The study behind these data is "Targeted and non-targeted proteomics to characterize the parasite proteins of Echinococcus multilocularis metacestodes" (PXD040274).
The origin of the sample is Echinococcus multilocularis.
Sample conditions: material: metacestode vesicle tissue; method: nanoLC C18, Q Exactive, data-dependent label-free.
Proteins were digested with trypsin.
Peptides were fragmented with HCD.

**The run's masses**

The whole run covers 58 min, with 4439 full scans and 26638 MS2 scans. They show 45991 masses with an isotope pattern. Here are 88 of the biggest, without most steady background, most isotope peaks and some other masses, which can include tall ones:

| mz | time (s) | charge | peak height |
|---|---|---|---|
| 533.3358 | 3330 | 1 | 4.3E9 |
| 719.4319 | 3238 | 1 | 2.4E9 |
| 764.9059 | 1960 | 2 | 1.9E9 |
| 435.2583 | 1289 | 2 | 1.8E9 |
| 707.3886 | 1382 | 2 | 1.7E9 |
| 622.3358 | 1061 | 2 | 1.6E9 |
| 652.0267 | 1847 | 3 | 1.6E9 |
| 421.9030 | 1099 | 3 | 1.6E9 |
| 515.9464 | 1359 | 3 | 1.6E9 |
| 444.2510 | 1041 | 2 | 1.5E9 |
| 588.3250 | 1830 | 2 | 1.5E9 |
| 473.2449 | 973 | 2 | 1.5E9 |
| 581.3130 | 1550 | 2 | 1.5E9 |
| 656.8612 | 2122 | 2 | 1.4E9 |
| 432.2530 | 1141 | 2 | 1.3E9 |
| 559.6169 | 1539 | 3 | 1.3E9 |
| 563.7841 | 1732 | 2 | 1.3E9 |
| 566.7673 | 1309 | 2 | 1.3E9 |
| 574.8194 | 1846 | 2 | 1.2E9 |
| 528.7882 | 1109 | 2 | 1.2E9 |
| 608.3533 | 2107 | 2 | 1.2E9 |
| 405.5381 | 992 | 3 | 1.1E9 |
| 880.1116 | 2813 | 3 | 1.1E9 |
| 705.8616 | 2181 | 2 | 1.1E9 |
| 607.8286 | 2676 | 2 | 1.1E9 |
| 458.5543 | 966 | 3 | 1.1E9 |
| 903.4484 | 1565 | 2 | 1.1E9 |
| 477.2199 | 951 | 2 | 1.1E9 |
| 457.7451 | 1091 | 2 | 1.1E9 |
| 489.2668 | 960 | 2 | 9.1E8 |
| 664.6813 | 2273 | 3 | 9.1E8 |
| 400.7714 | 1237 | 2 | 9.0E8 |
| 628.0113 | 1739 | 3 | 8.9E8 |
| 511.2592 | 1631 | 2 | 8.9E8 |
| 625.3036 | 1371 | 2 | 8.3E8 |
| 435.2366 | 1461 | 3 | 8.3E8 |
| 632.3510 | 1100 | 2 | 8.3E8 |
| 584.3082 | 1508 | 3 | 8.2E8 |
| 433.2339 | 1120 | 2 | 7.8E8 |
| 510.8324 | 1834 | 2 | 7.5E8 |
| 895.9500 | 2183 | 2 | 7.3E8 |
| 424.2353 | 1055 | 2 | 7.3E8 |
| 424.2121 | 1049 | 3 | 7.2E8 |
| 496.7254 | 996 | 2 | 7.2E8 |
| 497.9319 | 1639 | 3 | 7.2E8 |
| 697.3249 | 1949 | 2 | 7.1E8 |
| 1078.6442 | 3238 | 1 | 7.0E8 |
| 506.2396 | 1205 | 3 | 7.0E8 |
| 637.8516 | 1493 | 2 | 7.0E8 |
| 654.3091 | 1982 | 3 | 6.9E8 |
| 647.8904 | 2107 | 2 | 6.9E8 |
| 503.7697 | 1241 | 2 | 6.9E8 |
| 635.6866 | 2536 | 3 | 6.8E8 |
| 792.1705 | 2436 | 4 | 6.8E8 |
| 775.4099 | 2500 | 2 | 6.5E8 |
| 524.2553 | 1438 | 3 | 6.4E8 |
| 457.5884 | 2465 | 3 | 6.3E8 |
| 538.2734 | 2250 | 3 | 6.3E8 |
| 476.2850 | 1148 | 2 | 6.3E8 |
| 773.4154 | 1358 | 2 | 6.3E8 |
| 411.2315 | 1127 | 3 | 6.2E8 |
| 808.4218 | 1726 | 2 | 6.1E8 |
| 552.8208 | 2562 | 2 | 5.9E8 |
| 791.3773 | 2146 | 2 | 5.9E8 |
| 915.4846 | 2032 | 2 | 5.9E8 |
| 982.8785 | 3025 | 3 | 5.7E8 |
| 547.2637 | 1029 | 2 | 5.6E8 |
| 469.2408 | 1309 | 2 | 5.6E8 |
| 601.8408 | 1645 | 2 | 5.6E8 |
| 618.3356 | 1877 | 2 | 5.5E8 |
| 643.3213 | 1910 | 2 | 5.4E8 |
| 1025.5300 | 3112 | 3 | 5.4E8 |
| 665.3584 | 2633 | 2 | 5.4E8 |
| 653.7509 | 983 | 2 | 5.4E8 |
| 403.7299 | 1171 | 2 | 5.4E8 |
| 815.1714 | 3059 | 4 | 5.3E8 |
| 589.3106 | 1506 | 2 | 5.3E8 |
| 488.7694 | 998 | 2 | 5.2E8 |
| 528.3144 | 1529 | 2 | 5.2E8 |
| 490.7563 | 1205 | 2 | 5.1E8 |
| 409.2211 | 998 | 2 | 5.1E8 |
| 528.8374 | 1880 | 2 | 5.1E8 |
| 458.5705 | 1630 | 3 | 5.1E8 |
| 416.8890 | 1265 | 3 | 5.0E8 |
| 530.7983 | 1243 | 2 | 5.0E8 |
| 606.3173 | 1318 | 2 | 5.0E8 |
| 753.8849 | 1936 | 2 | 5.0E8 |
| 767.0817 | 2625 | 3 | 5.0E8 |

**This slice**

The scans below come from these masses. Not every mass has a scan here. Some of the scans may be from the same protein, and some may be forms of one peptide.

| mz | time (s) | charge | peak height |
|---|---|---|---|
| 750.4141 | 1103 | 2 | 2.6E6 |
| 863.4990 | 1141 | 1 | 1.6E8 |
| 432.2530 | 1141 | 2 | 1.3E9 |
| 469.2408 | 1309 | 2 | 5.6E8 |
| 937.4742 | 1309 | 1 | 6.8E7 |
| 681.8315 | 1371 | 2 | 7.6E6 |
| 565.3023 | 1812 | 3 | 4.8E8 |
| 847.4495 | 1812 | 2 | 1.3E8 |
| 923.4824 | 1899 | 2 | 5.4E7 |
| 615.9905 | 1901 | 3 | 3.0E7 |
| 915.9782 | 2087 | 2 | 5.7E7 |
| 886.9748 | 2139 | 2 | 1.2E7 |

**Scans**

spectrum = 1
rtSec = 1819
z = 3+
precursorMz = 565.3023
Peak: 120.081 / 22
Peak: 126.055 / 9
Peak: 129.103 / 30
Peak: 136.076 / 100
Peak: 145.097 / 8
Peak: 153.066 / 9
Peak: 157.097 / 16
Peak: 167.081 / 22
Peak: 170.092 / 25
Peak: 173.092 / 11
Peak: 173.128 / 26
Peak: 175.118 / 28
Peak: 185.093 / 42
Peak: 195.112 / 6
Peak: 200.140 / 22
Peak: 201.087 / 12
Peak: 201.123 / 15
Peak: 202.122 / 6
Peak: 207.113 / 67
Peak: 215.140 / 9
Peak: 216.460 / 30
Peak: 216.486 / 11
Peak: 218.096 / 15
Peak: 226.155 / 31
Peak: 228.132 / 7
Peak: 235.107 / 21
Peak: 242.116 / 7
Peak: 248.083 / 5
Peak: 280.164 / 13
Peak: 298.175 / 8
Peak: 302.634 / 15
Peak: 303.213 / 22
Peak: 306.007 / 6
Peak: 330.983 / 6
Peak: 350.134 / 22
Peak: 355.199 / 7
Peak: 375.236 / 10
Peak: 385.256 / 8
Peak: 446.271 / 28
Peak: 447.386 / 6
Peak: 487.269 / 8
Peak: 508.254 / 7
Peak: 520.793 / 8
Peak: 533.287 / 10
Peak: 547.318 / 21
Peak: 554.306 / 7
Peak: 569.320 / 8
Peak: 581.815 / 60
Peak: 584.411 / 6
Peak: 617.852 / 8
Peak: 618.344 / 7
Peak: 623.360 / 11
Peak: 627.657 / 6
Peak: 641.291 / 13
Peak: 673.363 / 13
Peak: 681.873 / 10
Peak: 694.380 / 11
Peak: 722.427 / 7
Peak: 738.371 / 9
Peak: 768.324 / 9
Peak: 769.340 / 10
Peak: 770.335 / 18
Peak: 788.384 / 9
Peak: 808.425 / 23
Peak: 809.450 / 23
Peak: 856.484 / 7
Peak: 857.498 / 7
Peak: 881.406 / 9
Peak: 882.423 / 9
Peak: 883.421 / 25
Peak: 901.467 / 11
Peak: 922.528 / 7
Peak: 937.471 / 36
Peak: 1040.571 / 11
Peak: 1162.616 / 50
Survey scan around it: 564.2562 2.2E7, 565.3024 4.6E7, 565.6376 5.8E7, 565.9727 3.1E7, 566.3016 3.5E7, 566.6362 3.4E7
Fragment matches: 175.12 -> y1 +R | 375.24 -> y3 +LS | 446.27 -> y4 +A | 547.32 -> y5 +T | 694.38 -> y6 +F | 808.43 -> y7 +N | 937.47 -> y8 +E | 533.29 -> y9^2+ +K | 1162.62 -> y10 +P | 581.82 -> y10^2+ | 681.87 -> y12^2+ +SI | 487.27 -> y13^3+ +P | 235.11 -> b2 +YA | 673.36 -> y12-17^2+ | 207.11 -> a2 | 145.10 -> internal TA-28 | 157.10 -> internal PS-28 | 167.08 -> internal PS-18 | 173.09 -> internal TA | 173.13 -> internal SI-28 | 185.09 -> internal PS | 201.12 -> internal SI | 226.16 -> internal PK | 280.16 -> internal PSI-18 | 298.18 -> internal PSI | 355.20 -> internal PKE | 120.08 -> Imm-F | 136.08 -> Imm-Y
First choice: YAPSIPKENFTALSR
Probability: 0.99
From: Malate dehydrogenase, cytoplasmic (EmuJ_000417100, A0A068Y451)

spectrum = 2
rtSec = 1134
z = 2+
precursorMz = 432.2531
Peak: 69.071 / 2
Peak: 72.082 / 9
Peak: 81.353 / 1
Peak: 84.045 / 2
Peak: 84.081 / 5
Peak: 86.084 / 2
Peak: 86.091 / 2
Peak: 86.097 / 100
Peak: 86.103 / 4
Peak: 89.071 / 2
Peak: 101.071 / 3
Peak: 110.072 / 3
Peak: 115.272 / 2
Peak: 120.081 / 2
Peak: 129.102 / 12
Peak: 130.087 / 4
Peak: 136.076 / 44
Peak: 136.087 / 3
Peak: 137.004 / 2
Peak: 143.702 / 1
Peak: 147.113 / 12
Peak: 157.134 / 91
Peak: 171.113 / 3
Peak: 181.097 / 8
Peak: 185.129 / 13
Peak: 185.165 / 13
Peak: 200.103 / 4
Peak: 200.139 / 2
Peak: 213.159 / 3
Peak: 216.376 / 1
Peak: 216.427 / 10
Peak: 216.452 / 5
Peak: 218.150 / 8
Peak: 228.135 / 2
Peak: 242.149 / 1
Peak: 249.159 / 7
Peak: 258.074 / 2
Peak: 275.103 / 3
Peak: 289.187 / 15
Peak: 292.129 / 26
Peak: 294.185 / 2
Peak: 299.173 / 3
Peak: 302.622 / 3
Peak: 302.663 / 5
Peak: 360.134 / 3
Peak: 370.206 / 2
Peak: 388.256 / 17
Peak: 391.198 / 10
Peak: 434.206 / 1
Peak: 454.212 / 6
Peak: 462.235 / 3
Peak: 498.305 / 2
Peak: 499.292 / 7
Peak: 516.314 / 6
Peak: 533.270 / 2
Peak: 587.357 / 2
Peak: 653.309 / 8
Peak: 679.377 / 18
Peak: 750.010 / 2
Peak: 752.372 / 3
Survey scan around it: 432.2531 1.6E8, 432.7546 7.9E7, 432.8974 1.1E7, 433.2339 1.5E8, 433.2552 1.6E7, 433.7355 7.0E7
Fragment matches: 147.11 -> y1 +K | 218.15 -> y2 +A | 289.19 -> y3 +A | 388.26 -> y4 +V | 516.31 -> y5 +Q | 679.38 -> y6 +Y | 185.13 -> b2 +AI | 129.10 -> y1-18 | 130.09 -> y1-17 | 200.14 -> y2-18 | 499.29 -> y5-17 | 157.13 -> a2 | 171.11 -> internal VA | 228.14 -> internal QV | 242.15 -> internal VAA | 292.13 -> internal YQ | 299.17 -> internal QVA | 370.21 -> internal QVAA | 391.20 -> internal YQV | 462.24 -> internal YQVA | 72.08 -> Imm-V | 84.05 -> Imm-Q-17 | 84.08 -> Imm-K-17 | 86.10 -> Imm-L/I | 101.07 -> Imm-Q | 136.08 -> Imm-Y
First choice: AIYQVAAK
Probability: 0.99
From: Malate dehydrogenase, cytoplasmic (EmuJ_000417100, A0A068Y451)

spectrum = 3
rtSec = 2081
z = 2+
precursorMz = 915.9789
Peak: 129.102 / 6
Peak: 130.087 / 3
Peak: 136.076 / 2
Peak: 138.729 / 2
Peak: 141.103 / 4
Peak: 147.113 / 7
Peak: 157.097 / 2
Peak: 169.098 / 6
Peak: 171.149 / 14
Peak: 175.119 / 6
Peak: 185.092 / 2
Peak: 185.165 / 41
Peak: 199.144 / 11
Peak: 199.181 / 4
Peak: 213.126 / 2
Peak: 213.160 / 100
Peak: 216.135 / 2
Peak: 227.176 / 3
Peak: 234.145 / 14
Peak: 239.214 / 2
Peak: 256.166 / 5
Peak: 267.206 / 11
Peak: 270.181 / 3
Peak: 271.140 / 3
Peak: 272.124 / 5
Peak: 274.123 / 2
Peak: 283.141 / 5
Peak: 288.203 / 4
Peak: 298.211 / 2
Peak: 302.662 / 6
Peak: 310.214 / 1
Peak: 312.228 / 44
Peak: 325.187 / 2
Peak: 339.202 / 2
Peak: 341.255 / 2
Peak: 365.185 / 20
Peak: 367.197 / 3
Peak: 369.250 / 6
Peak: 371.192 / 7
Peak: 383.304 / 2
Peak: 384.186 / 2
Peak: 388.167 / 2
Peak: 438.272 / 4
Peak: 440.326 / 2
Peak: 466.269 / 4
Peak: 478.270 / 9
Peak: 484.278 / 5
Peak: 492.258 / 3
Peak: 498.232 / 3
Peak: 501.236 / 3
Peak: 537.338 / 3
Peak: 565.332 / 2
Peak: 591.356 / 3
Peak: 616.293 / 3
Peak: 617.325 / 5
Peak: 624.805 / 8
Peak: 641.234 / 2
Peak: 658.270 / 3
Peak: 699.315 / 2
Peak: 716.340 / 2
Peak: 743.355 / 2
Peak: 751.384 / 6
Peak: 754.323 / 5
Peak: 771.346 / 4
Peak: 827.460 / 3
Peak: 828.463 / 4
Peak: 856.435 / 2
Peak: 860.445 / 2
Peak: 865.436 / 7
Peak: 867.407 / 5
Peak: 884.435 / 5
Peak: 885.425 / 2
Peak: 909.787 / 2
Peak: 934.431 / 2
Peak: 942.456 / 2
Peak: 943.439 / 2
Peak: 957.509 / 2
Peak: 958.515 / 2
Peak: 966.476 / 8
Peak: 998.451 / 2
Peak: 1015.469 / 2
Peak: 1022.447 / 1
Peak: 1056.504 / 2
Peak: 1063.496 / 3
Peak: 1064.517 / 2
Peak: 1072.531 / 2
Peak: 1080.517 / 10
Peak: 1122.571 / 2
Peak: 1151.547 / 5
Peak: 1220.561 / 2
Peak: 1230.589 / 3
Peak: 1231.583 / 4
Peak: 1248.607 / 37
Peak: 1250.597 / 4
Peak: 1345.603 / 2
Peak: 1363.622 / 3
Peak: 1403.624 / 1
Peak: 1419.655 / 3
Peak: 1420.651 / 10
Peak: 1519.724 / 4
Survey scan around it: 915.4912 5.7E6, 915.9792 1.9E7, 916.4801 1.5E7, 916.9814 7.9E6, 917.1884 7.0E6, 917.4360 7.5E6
Fragment matches: 147.11 -> y1 +K | 234.15 -> y2 +S | 365.19 -> y3 +M | 478.27 -> y4 +I | 591.36 -> y5 +L | 751.38 -> y6 +C(cam) | 966.48 -> y8 +TN | 1080.52 -> y9 +N | 1151.55 -> y10 +A | 1248.61 -> y11 +P | 624.81 -> y11^2+ | 1363.62 -> y12 +N(deam) | 1420.65 -> y13 +G | 1519.72 -> y14 +V | 213.16 -> b2 +VL | 312.23 -> b3 +V | 129.10 -> y1-18 | 130.09 -> y1-17 | 216.14 -> y2-18 | 1063.50 -> y9-17 | 1230.59 -> y11-18 | 1231.58 -> y11-17 | 616.29 -> y11-17^2+ | 1403.62 -> y13-17 | 565.33 -> b6-18 | 185.17 -> a2 | 141.10 -> internal PA-28 | 157.10 -> internal VG | 169.10 -> internal PA | 171.15 -> internal VV-28 | 199.14 -> internal VV | 199.18 -> internal LI-28 | 227.18 -> internal LI | 256.17 -> internal VVG | 272.12 -> internal VGN(deam) | 274.12 -> internal C(cam)L | 283.14 -> internal PAN | 369.25 -> internal LVVG | 371.19 -> internal VVGN(deam) | 384.19 -> internal PANT | 388.17 -> internal NC(cam)L | 498.23 -> internal PANTN
First choice: VLVVGN(deam)PANTNC(cam)LIMSK
Probability: 0.98
From: Malate dehydrogenase, cytoplasmic (EmuJ_000417100, A0A068Y451)

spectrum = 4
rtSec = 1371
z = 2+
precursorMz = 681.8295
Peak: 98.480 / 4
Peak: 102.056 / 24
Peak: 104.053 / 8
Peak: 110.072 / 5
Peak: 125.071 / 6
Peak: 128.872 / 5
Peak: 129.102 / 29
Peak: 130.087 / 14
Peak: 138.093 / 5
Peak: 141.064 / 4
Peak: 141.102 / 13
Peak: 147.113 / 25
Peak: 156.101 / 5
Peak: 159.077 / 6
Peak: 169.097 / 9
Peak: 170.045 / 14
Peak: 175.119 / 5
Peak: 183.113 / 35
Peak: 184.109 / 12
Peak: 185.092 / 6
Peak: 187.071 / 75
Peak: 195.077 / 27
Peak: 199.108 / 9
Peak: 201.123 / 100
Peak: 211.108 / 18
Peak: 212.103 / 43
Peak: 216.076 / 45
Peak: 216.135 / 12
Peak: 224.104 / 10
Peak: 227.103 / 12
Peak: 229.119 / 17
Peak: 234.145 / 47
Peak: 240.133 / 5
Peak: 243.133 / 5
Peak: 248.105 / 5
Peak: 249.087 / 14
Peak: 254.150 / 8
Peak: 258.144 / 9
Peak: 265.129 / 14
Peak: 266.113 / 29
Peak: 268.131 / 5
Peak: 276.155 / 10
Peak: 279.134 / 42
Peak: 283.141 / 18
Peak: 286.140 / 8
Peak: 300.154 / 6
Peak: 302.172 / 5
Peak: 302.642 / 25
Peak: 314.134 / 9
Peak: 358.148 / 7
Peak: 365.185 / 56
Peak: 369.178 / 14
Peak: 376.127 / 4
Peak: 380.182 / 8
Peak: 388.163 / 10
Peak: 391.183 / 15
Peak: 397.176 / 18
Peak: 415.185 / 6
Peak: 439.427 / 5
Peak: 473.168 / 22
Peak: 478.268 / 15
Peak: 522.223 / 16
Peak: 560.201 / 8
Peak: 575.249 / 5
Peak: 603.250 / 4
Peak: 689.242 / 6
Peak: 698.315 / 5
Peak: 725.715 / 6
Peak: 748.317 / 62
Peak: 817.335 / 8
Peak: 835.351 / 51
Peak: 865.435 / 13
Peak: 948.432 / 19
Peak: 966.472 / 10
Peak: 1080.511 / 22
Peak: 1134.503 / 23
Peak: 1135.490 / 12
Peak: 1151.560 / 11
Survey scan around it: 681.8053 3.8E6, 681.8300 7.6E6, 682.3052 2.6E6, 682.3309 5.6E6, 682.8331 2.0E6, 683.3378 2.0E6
Against scan 3, this peptide measures about 468.30 Da lighter. Shared peaks include scan 3's y1, y2, y3, y4, y8, y9 and y10.
Fragment matches: 147.11 -> y1 +K | 234.15 -> y2 +S | 365.19 -> y3 +M | 478.27 -> y4 +I | 865.44 -> y7 +NC(cam)L | 966.47 -> y8 +T | 1080.51 -> y9 +N | 1151.56 -> y10 +A | 212.10 -> b2 +NP | 283.14 -> b3 +A | 397.18 -> b4 +N | 129.10 -> y1-18 | 130.09 -> y1-17 | 216.14 -> y2-18 | 195.08 -> b2-17 | 265.13 -> b3-18 | 266.11 -> b3-17 | 184.11 -> a2 | 376.13 -> internal TNC(cam) | 388.16 -> internal NC(cam)L | 104.05 -> Imm-M
First choice: NPANTNC(cam)LIMSK
Probability: 0.99
From: Malate dehydrogenase, cytoplasmic (EmuJ_000417100, A0A068Y451)

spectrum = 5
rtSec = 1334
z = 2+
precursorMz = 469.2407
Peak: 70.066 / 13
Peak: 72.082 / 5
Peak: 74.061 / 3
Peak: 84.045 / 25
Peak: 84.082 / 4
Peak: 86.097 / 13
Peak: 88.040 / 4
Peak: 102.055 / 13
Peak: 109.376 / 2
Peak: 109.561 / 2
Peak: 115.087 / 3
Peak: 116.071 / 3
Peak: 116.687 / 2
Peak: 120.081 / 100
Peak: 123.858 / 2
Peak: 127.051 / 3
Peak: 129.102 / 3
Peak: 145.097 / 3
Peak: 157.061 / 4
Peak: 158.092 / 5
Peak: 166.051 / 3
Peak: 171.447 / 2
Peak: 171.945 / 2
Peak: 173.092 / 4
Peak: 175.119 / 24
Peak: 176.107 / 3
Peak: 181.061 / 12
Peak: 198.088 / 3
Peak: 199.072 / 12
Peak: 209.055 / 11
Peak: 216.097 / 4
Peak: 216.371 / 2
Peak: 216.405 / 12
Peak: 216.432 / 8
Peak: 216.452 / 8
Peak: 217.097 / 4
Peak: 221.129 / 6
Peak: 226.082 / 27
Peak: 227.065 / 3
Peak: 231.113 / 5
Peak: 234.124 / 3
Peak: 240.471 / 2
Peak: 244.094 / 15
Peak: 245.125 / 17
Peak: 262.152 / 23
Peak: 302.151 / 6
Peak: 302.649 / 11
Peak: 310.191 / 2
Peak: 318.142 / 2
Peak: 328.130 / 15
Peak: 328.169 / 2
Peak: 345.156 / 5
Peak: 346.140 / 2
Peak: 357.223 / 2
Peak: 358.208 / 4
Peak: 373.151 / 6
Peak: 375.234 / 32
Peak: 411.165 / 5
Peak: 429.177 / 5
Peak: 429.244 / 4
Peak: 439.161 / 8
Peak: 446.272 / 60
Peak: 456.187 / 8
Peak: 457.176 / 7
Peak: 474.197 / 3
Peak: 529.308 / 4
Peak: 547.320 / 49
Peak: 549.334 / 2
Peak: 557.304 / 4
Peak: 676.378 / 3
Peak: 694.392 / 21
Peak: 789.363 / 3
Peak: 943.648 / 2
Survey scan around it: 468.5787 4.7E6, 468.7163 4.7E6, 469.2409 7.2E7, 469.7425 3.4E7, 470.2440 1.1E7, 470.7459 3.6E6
Relative to scan 1, the neutral mass is about 756.42 Da lighter. Recurring here: scan 1's y1, y3, y4, y5 and y6.
Fragment matches: 175.12 -> y1 +R | 262.15 -> y2 +S | 375.23 -> y3 +L | 446.27 -> y4 +A | 547.32 -> y5 +T | 694.39 -> y6 +F | 244.09 -> b2 +EN | 158.09 -> y1-17 | 245.13 -> y2-17 | 357.22 -> y3-18 | 358.21 -> y3-17 | 429.24 -> y4-17 | 529.31 -> y5-18 | 676.38 -> y6-18 | 226.08 -> b2-18 | 227.07 -> b2-17 | 373.15 -> b3-18 | 474.20 -> b4-18 | 102.06 -> a1 | 216.10 -> a2 | 145.10 -> internal TA-28 | 173.09 -> internal TA | 74.06 -> Imm-T | 84.05 -> Imm-E-18 | 86.10 -> Imm-L/I | 120.08 -> Imm-F
First choice: ENFTALSR
Probability: 0.99
From: Malate dehydrogenase, cytoplasmic (EmuJ_000417100, A0A068Y451)

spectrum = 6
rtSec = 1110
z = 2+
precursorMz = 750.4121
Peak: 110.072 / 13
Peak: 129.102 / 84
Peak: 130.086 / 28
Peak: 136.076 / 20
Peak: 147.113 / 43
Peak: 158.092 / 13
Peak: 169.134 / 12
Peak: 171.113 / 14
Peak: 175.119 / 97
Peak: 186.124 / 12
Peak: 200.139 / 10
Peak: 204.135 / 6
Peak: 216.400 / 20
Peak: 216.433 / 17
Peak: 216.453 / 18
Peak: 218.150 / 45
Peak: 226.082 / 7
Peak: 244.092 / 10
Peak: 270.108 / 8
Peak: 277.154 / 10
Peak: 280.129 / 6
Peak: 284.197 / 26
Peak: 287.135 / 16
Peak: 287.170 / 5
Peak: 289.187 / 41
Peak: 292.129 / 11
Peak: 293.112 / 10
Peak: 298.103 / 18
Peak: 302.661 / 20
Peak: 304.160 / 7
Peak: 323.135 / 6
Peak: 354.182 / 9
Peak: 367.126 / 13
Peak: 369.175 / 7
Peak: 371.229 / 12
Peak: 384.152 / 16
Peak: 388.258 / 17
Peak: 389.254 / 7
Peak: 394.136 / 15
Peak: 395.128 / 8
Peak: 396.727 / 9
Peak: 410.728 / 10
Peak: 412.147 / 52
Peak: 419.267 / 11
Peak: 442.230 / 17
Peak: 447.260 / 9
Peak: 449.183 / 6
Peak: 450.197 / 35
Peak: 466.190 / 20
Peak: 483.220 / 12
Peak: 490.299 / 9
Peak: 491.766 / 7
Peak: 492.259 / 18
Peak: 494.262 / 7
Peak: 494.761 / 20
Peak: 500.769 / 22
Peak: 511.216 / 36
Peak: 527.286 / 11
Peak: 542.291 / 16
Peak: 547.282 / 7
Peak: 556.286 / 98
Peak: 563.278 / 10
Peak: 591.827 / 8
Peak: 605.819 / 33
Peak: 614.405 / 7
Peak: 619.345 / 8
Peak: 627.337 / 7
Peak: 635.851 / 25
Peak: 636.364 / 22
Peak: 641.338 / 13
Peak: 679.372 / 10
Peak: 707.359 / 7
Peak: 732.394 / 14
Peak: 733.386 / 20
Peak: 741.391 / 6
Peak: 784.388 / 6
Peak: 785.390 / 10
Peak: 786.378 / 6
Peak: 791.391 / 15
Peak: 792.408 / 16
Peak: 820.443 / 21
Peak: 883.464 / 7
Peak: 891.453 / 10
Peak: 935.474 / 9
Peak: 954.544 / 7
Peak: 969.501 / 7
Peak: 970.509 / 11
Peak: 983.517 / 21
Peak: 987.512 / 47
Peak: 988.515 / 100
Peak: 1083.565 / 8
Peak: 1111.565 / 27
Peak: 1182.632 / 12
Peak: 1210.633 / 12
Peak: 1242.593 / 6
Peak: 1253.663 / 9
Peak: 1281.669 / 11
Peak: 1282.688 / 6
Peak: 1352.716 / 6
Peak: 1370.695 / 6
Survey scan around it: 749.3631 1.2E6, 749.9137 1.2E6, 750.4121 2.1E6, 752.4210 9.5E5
Fragment matches: 147.11 -> y1 +K | 218.15 -> y2 +A | 289.19 -> y3 +A | 388.26 -> y4 +V | 679.37 -> y6 +YQ | 635.85 -> y11^2+ | 707.36 -> b6 | 354.18 -> b6^2+ | 820.44 -> b7 +I | 410.73 -> b7^2+ | 492.26 -> b8^2+ +Y | 1111.57 -> b9 +Q | 556.29 -> b9^2+ | 1210.63 -> b10 +V | 605.82 -> b10^2+ | 1281.67 -> b11 +A | 641.34 -> b11^2+ | 1352.72 -> b12 +A | 129.10 -> y1-18 | 130.09 -> y1-17 | 200.14 -> y2-18 | 371.23 -> y4-17 | 1253.66 -> y11-17 | 627.34 -> y11-17^2+ | 547.28 -> b9-18^2+ | 1083.57 -> a9 | 1182.63 -> a10 | 741.39 -> p-17^2+ | 110.07 -> Imm-H | 136.08 -> Imm-Y
First choice: LDHNRAIYQVAAK isolated at M+1
Probability: 0.99
From: Malate dehydrogenase, cytoplasmic (EmuJ_000417100, A0A068Y451)

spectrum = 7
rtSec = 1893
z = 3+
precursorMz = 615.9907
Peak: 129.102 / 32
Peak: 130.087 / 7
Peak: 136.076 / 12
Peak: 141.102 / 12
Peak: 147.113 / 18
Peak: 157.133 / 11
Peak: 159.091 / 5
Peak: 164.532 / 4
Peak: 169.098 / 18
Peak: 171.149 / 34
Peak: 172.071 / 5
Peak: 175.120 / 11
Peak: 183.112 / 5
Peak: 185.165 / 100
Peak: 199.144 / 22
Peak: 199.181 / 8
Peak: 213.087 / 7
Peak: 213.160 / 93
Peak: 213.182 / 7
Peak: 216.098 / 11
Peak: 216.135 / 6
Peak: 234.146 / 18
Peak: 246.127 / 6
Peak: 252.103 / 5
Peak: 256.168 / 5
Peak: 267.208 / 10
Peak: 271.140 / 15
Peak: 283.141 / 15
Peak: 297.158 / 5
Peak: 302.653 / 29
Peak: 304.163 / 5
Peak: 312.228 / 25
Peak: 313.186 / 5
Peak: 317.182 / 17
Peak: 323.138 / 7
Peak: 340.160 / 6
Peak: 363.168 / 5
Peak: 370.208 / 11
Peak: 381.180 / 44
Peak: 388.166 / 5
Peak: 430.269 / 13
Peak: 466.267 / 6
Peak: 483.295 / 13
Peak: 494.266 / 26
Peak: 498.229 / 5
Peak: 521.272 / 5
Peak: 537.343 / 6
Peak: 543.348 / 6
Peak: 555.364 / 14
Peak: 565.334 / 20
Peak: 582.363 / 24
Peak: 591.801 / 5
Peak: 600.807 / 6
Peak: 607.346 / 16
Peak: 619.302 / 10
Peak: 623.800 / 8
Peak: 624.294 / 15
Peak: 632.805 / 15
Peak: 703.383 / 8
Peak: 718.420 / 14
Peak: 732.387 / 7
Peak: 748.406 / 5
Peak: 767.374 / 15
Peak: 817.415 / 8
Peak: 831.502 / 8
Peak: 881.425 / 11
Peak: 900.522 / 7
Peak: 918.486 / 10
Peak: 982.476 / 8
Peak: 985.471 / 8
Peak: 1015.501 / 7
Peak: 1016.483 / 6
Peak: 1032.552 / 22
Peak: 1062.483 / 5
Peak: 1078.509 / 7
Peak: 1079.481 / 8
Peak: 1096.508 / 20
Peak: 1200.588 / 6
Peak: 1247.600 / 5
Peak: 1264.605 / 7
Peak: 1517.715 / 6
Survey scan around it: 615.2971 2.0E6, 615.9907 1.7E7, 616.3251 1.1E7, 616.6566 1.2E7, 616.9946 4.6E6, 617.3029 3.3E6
Against scan 3, the neutral mass is about 15.01 Da heavier. Recurring here: that scan's b2, b3, y1 and y2.
Fragment matches: 147.11 -> y1 +K | 234.15 -> y2 +S | 381.18 -> y3 +M(ox) | 494.27 -> y4 +I | 607.35 -> y5 +L | 767.37 -> y6 +C(cam) | 881.43 -> y7 +N | 982.48 -> y8 +T | 1096.51 -> y9 +N | 1264.61 -> y11 +PA | 632.81 -> y11^2+ | 817.42 -> y15^2+ | 213.16 -> b2 +VL | 312.23 -> b3 +V | 582.36 -> b6 +VGN | 129.10 -> y1-18 | 130.09 -> y1-17 | 216.14 -> y2-18 | 317.18 -> y3-64 | 363.17 -> y3-18 | 430.27 -> y4-64 | 543.35 -> y5-64 | 703.38 -> y6-64 | 1078.51 -> y9-18 | 1079.48 -> y9-17 | 600.81 -> y11-64^2+ | 623.80 -> y11-18^2+ | 624.29 -> y11-17^2+ | 1517.72 -> y14-17 | 565.33 -> b6-17 | 185.17 -> a2 | 141.10 -> internal PA-28 | 169.10 -> internal PA | 171.15 -> internal VV-28 | 172.07 -> internal GN | 199.14 -> internal VV | 216.10 -> internal NT | 256.17 -> internal VVG | 271.14 -> internal VGN | 283.14 -> internal NPA | 340.16 -> internal GNPA | 370.21 -> internal VVGN | 388.17 -> internal NC(cam)L | 498.23 -> internal PANTN
First choice: VLVVGNPANTNC(cam)LIM(ox)SK
Probability: 0.99
From: Malate dehydrogenase, cytoplasmic (EmuJ_000417100, A0A068Y451)

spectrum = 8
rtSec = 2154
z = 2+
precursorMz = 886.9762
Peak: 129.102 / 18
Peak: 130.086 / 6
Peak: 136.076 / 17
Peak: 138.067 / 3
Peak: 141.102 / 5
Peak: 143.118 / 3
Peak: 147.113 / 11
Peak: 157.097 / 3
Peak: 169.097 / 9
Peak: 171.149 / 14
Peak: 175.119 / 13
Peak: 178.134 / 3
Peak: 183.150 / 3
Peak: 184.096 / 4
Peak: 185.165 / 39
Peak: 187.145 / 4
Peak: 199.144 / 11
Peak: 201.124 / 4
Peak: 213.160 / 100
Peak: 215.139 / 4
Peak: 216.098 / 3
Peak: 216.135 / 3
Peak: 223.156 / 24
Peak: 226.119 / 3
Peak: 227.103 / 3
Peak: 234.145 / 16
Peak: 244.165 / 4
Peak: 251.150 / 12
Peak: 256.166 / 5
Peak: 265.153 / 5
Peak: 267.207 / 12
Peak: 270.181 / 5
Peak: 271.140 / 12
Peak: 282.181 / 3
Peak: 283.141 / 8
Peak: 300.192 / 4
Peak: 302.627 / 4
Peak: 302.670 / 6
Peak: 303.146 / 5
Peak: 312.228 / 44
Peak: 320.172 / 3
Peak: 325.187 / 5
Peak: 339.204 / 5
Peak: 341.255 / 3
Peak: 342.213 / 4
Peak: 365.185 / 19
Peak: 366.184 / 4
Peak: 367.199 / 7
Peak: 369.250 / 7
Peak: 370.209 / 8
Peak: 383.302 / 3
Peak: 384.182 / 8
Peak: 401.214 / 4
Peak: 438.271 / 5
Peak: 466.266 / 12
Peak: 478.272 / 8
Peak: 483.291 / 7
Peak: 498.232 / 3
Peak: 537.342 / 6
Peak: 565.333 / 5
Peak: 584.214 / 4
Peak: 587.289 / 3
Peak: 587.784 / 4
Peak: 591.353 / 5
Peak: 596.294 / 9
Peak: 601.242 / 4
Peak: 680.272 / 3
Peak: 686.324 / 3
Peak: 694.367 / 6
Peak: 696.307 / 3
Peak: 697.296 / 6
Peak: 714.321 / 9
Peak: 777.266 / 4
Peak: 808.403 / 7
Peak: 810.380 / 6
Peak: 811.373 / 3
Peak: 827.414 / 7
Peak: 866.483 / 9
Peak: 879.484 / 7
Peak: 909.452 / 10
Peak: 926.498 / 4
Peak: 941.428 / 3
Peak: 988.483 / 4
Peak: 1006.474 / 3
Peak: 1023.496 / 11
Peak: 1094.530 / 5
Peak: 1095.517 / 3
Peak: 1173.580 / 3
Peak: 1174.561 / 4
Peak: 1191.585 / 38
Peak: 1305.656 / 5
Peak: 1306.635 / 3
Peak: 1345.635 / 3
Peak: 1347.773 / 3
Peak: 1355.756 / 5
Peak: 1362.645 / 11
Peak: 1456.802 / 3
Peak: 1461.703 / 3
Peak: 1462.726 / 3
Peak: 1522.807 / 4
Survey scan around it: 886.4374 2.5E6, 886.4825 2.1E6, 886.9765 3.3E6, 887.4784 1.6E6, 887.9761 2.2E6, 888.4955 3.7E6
Against scan 3, this peptide measures about 58.01 Da lighter. Recurring here: that scan's b2, b3, y1, y2, y3, y4 and y5. Moved by the same mass: that scan's y13 to 1362.65.
Fragment matches: 147.11 -> y1 +K | 234.15 -> y2 +S | 365.19 -> y3 +M | 478.27 -> y4 +I | 591.35 -> y5 +L | 694.37 -> y6 +C | 808.40 -> y7 +N | 909.45 -> y8 +T | 1023.50 -> y9 +N | 1094.53 -> y10 +A | 1191.59 -> y11 +P | 596.29 -> y11^2+ | 1362.65 -> y13 +GN | 213.16 -> b2 +VL | 312.23 -> b3 +V | 129.10 -> y1-18 | 130.09 -> y1-17 | 216.14 -> y2-18 | 1006.47 -> y9-17 | 1173.58 -> y11-18 | 1174.56 -> y11-17 | 587.29 -> y11-18^2+ | 587.78 -> y11-17^2+ | 565.33 -> b6-17 | 185.17 -> a2 | 141.10 -> internal PA-28 | 157.10 -> internal VG | 169.10 -> internal PA | 171.15 -> internal VV-28 | 199.14 -> internal VV | 216.10 -> internal NT | 256.17 -> internal VVG | 271.14 -> internal VGN | 283.14 -> internal NPA | 369.25 -> internal LVVG | 370.21 -> internal VVGN | 498.23 -> internal PANTN | 601.24 -> internal PANTNC
First choice: VLVVGNPANTNCLIMSK
Probability: 0.99
From: Malate dehydrogenase, cytoplasmic (EmuJ_000417100, A0A068Y451)

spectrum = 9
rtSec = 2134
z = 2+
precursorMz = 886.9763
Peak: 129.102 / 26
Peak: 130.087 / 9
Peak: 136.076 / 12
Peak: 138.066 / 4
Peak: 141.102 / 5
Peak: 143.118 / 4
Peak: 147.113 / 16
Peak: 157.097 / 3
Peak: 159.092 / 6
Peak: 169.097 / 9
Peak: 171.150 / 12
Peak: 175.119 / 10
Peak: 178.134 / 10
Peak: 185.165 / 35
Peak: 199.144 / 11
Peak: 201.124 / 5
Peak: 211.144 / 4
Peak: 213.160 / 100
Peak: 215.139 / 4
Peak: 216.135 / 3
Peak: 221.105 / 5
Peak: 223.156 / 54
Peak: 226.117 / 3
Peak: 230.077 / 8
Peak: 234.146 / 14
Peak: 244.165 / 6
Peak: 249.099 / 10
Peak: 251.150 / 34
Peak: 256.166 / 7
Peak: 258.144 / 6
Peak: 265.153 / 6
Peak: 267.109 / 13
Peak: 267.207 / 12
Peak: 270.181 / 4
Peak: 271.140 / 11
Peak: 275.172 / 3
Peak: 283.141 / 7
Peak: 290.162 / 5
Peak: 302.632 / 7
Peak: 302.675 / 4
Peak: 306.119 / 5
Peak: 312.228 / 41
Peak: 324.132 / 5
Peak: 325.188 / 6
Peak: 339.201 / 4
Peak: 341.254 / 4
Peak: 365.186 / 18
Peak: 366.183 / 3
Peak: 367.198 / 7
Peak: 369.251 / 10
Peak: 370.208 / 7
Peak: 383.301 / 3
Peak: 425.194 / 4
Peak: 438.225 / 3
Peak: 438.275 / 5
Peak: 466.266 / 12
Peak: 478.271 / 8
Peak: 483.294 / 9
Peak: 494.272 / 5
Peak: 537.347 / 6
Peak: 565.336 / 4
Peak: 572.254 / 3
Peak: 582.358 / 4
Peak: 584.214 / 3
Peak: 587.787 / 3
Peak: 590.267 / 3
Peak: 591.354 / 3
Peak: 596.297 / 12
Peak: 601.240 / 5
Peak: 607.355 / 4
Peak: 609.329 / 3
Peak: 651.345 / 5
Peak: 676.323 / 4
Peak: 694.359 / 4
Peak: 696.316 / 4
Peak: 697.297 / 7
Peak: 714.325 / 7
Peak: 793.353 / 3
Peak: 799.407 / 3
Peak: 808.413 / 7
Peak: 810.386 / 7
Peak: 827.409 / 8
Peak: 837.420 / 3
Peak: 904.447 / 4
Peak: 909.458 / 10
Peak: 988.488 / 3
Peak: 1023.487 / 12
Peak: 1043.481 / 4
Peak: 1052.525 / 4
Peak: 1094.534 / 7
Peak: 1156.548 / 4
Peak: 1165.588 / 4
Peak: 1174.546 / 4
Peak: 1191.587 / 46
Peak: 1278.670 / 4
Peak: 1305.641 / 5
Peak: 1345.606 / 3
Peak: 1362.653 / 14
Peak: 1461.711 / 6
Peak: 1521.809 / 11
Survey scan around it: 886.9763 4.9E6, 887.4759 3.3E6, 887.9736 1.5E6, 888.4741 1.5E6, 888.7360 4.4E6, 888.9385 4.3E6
Same precursor as scan 8 and at about the same time. Shared peaks include that scan's y6, y7, y8, y9, y10, y11, y11^2+ and y13.
Fragment matches: 147.11 -> y1 +K | 234.15 -> y2 +S | 365.19 -> y3 +M | 478.27 -> y4 +I | 591.35 -> y5 +L | 694.36 -> y6 +C | 808.41 -> y7 +N | 909.46 -> y8 +T | 1023.49 -> y9 +N | 1094.53 -> y10 +A | 1191.59 -> y11 +P | 596.30 -> y11^2+ | 1305.64 -> y12 +N | 1362.65 -> y13 +G | 1461.71 -> y14 +V | 213.16 -> b2 +VL | 312.23 -> b3 +V | 582.36 -> b6 +VGN | 129.10 -> y1-18 | 130.09 -> y1-17 | 216.14 -> y2-18 | 587.79 -> y11-17^2+ | 565.34 -> b6-17 | 1521.81 -> b15-18 | 185.17 -> a2 | 141.10 -> internal PA-28 | 157.10 -> internal VG | 169.10 -> internal PA | 171.15 -> internal VV-28 | 199.14 -> internal VV | 256.17 -> internal VVG | 271.14 -> internal VGN | 283.14 -> internal NPA | 369.25 -> internal LVVG | 370.21 -> internal VVGN | 601.24 -> internal PANTNC
First choice: VLVVGNPANTNCLIMSK
Probability: 0.99
From: Malate dehydrogenase, cytoplasmic (EmuJ_000417100, A0A068Y451)

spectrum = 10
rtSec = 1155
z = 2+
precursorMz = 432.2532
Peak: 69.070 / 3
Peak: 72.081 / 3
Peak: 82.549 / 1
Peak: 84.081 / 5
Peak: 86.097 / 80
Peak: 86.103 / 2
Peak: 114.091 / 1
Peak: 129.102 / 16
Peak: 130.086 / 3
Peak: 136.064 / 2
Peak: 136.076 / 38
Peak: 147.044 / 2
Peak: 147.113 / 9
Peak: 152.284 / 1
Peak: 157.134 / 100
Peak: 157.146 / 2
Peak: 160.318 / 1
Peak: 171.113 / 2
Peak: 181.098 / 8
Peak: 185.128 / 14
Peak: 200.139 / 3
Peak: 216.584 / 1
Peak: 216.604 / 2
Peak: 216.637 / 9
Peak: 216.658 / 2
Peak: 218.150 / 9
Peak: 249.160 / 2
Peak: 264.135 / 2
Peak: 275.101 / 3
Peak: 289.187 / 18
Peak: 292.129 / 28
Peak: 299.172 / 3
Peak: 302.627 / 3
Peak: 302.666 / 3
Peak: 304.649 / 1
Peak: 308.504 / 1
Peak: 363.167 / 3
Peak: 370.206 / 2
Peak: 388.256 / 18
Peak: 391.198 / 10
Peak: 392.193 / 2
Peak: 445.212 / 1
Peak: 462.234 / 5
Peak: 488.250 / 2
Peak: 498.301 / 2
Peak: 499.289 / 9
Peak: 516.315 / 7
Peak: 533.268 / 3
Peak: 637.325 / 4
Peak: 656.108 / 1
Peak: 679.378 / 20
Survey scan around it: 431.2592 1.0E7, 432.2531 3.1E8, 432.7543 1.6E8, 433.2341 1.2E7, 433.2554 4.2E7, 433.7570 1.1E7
The same precursor as scan 2 and at about the same time. Shared peaks include that scan's b2, y1, y2, y3, y4, y5 and y6.
Fragment matches: 147.11 -> y1 +K | 218.15 -> y2 +A | 289.19 -> y3 +A | 388.26 -> y4 +V | 516.32 -> y5 +Q | 679.38 -> y6 +Y | 185.13 -> b2 +AI | 129.10 -> y1-18 | 130.09 -> y1-17 | 200.14 -> y2-18 | 499.29 -> y5-17 | 157.13 -> a2 | 171.11 -> internal VA | 264.14 -> internal YQ-28 | 292.13 -> internal YQ | 299.17 -> internal QVA | 370.21 -> internal QVAA | 391.20 -> internal YQV | 462.23 -> internal YQVA | 72.08 -> Imm-V | 84.08 -> Imm-K-17 | 86.10 -> Imm-L/I | 136.08 -> Imm-Y
First choice: AIYQVAAK
Probability: 0.99
From: Malate dehydrogenase, cytoplasmic (EmuJ_000417100, A0A068Y451)

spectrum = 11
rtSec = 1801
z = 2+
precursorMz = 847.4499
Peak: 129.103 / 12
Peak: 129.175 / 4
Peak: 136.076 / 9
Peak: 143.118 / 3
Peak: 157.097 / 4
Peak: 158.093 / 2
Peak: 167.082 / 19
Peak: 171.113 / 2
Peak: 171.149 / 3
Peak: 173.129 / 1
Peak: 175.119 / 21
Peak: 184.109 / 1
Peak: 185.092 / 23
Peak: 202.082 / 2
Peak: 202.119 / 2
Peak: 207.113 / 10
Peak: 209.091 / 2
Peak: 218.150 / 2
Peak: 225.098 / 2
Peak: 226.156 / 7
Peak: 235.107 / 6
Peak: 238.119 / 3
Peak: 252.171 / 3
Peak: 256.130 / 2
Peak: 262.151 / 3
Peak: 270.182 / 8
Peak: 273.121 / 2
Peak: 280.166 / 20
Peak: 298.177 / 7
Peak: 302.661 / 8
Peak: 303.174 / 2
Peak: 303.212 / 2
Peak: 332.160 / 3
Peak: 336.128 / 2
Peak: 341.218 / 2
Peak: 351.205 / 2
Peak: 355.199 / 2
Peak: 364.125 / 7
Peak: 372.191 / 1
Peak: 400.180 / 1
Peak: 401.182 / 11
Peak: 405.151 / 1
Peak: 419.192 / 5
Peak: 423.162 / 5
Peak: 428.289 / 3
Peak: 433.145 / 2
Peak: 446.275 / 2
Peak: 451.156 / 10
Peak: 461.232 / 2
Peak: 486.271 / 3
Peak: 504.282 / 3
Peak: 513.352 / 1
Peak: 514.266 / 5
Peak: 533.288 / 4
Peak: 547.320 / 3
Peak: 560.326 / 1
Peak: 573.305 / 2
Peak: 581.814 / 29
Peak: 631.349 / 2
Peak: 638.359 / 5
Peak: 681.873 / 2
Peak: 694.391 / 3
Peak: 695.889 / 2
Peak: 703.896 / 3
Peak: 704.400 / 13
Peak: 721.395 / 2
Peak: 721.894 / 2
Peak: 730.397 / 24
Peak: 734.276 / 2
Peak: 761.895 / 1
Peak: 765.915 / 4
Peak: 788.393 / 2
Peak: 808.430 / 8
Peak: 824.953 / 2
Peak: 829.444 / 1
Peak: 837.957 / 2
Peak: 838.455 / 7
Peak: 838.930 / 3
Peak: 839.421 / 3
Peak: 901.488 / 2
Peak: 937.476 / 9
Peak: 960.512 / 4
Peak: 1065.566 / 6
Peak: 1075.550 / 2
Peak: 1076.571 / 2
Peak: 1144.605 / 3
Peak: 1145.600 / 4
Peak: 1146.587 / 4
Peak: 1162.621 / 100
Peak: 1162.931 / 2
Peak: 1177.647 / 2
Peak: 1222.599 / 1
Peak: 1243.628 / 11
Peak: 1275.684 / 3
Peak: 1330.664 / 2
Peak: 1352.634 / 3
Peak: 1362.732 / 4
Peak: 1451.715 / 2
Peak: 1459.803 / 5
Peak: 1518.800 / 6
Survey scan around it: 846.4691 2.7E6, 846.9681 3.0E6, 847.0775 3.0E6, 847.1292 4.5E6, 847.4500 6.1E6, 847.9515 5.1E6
Same neutral mass as scan 1, at another charge and at about the same time. The peaks in common include that scan's y5, y6, y7, y8, y9^2+, y10, y10^2+ and y12^2+.
Fragment matches: 175.12 -> y1 +R | 262.15 -> y2 +S | 446.28 -> y4 +AL | 547.32 -> y5 +T | 694.39 -> y6 +F | 808.43 -> y7 +N | 937.48 -> y8 +E | 1065.57 -> y9 +K | 533.29 -> y9^2+ | 1162.62 -> y10 +P | 581.81 -> y10^2+ | 638.36 -> y11^2+ +I | 1362.73 -> y12 +S | 681.87 -> y12^2+ | 730.40 -> y13^2+ +P | 765.92 -> y14^2+ +A | 235.11 -> b2 +YA | 332.16 -> b3 +P | 419.19 -> b4 +S | 158.09 -> y1-17 | 1144.61 -> y10-18 | 1145.60 -> y10-17 | 573.31 -> y10-17^2+ | 721.40 -> y13-18^2+ | 401.18 -> b4-18 | 514.27 -> b5-18 | 207.11 -> a2 | 838.93 -> p-17^2+ | 157.10 -> internal PS-28 | 167.08 -> internal PS-18 | 185.09 -> internal PS | 226.16 -> internal PK | 238.12 -> internal APS-18 | 256.13 -> internal APS | 280.17 -> internal PSI-18 | 298.18 -> internal PSI | 355.20 -> internal PKE | 136.08 -> Imm-Y | 721.89 -> y13-18^2+ isotope
First choice: YAPSIPKENFTALSR
Probability: 0.99
From: Malate dehydrogenase, cytoplasmic (EmuJ_000417100, A0A068Y451)

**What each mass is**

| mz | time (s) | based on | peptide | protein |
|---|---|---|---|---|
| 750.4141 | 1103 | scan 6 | LDHNRAIYQVAAK isolated at M+1 | Malate dehydrogenase, cytoplasmic (A0A068Y451) |
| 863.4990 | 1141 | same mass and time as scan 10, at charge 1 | AIYQVAAK | Malate dehydrogenase, cytoplasmic (A0A068Y451) |
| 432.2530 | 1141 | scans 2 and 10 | AIYQVAAK | Malate dehydrogenase, cytoplasmic (A0A068Y451) |
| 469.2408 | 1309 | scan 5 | ENFTALSR | Malate dehydrogenase, cytoplasmic (A0A068Y451) |
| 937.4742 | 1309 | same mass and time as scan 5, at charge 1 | ENFTALSR | Malate dehydrogenase, cytoplasmic (A0A068Y451) |
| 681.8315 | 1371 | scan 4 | NPANTNC(cam)LIMSK | Malate dehydrogenase, cytoplasmic (A0A068Y451) |
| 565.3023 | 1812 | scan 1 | YAPSIPKENFTALSR | Malate dehydrogenase, cytoplasmic (A0A068Y451) |
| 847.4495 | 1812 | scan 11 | YAPSIPKENFTALSR | Malate dehydrogenase, cytoplasmic (A0A068Y451) |
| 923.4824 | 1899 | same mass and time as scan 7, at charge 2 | VLVVGNPANTNC(cam)LIM(ox)SK | Malate dehydrogenase, cytoplasmic (A0A068Y451) |
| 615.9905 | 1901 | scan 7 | VLVVGNPANTNC(cam)LIM(ox)SK | Malate dehydrogenase, cytoplasmic (A0A068Y451) |
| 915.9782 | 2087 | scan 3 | VLVVGN(deam)PANTNC(cam)LIMSK | Malate dehydrogenase, cytoplasmic (A0A068Y451) |
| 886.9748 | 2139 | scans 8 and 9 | VLVVGNPANTNCLIMSK | Malate dehydrogenase, cytoplasmic (A0A068Y451) |

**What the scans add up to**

- Scans 1, 2, 3, 4, 5, 6, 7, 8, 9, 10 and 11: 6 peptides of Malate dehydrogenase, cytoplasmic (EmuJ_000417100, A0A068Y451). These scans cover residues 126-170 of its 332 residues.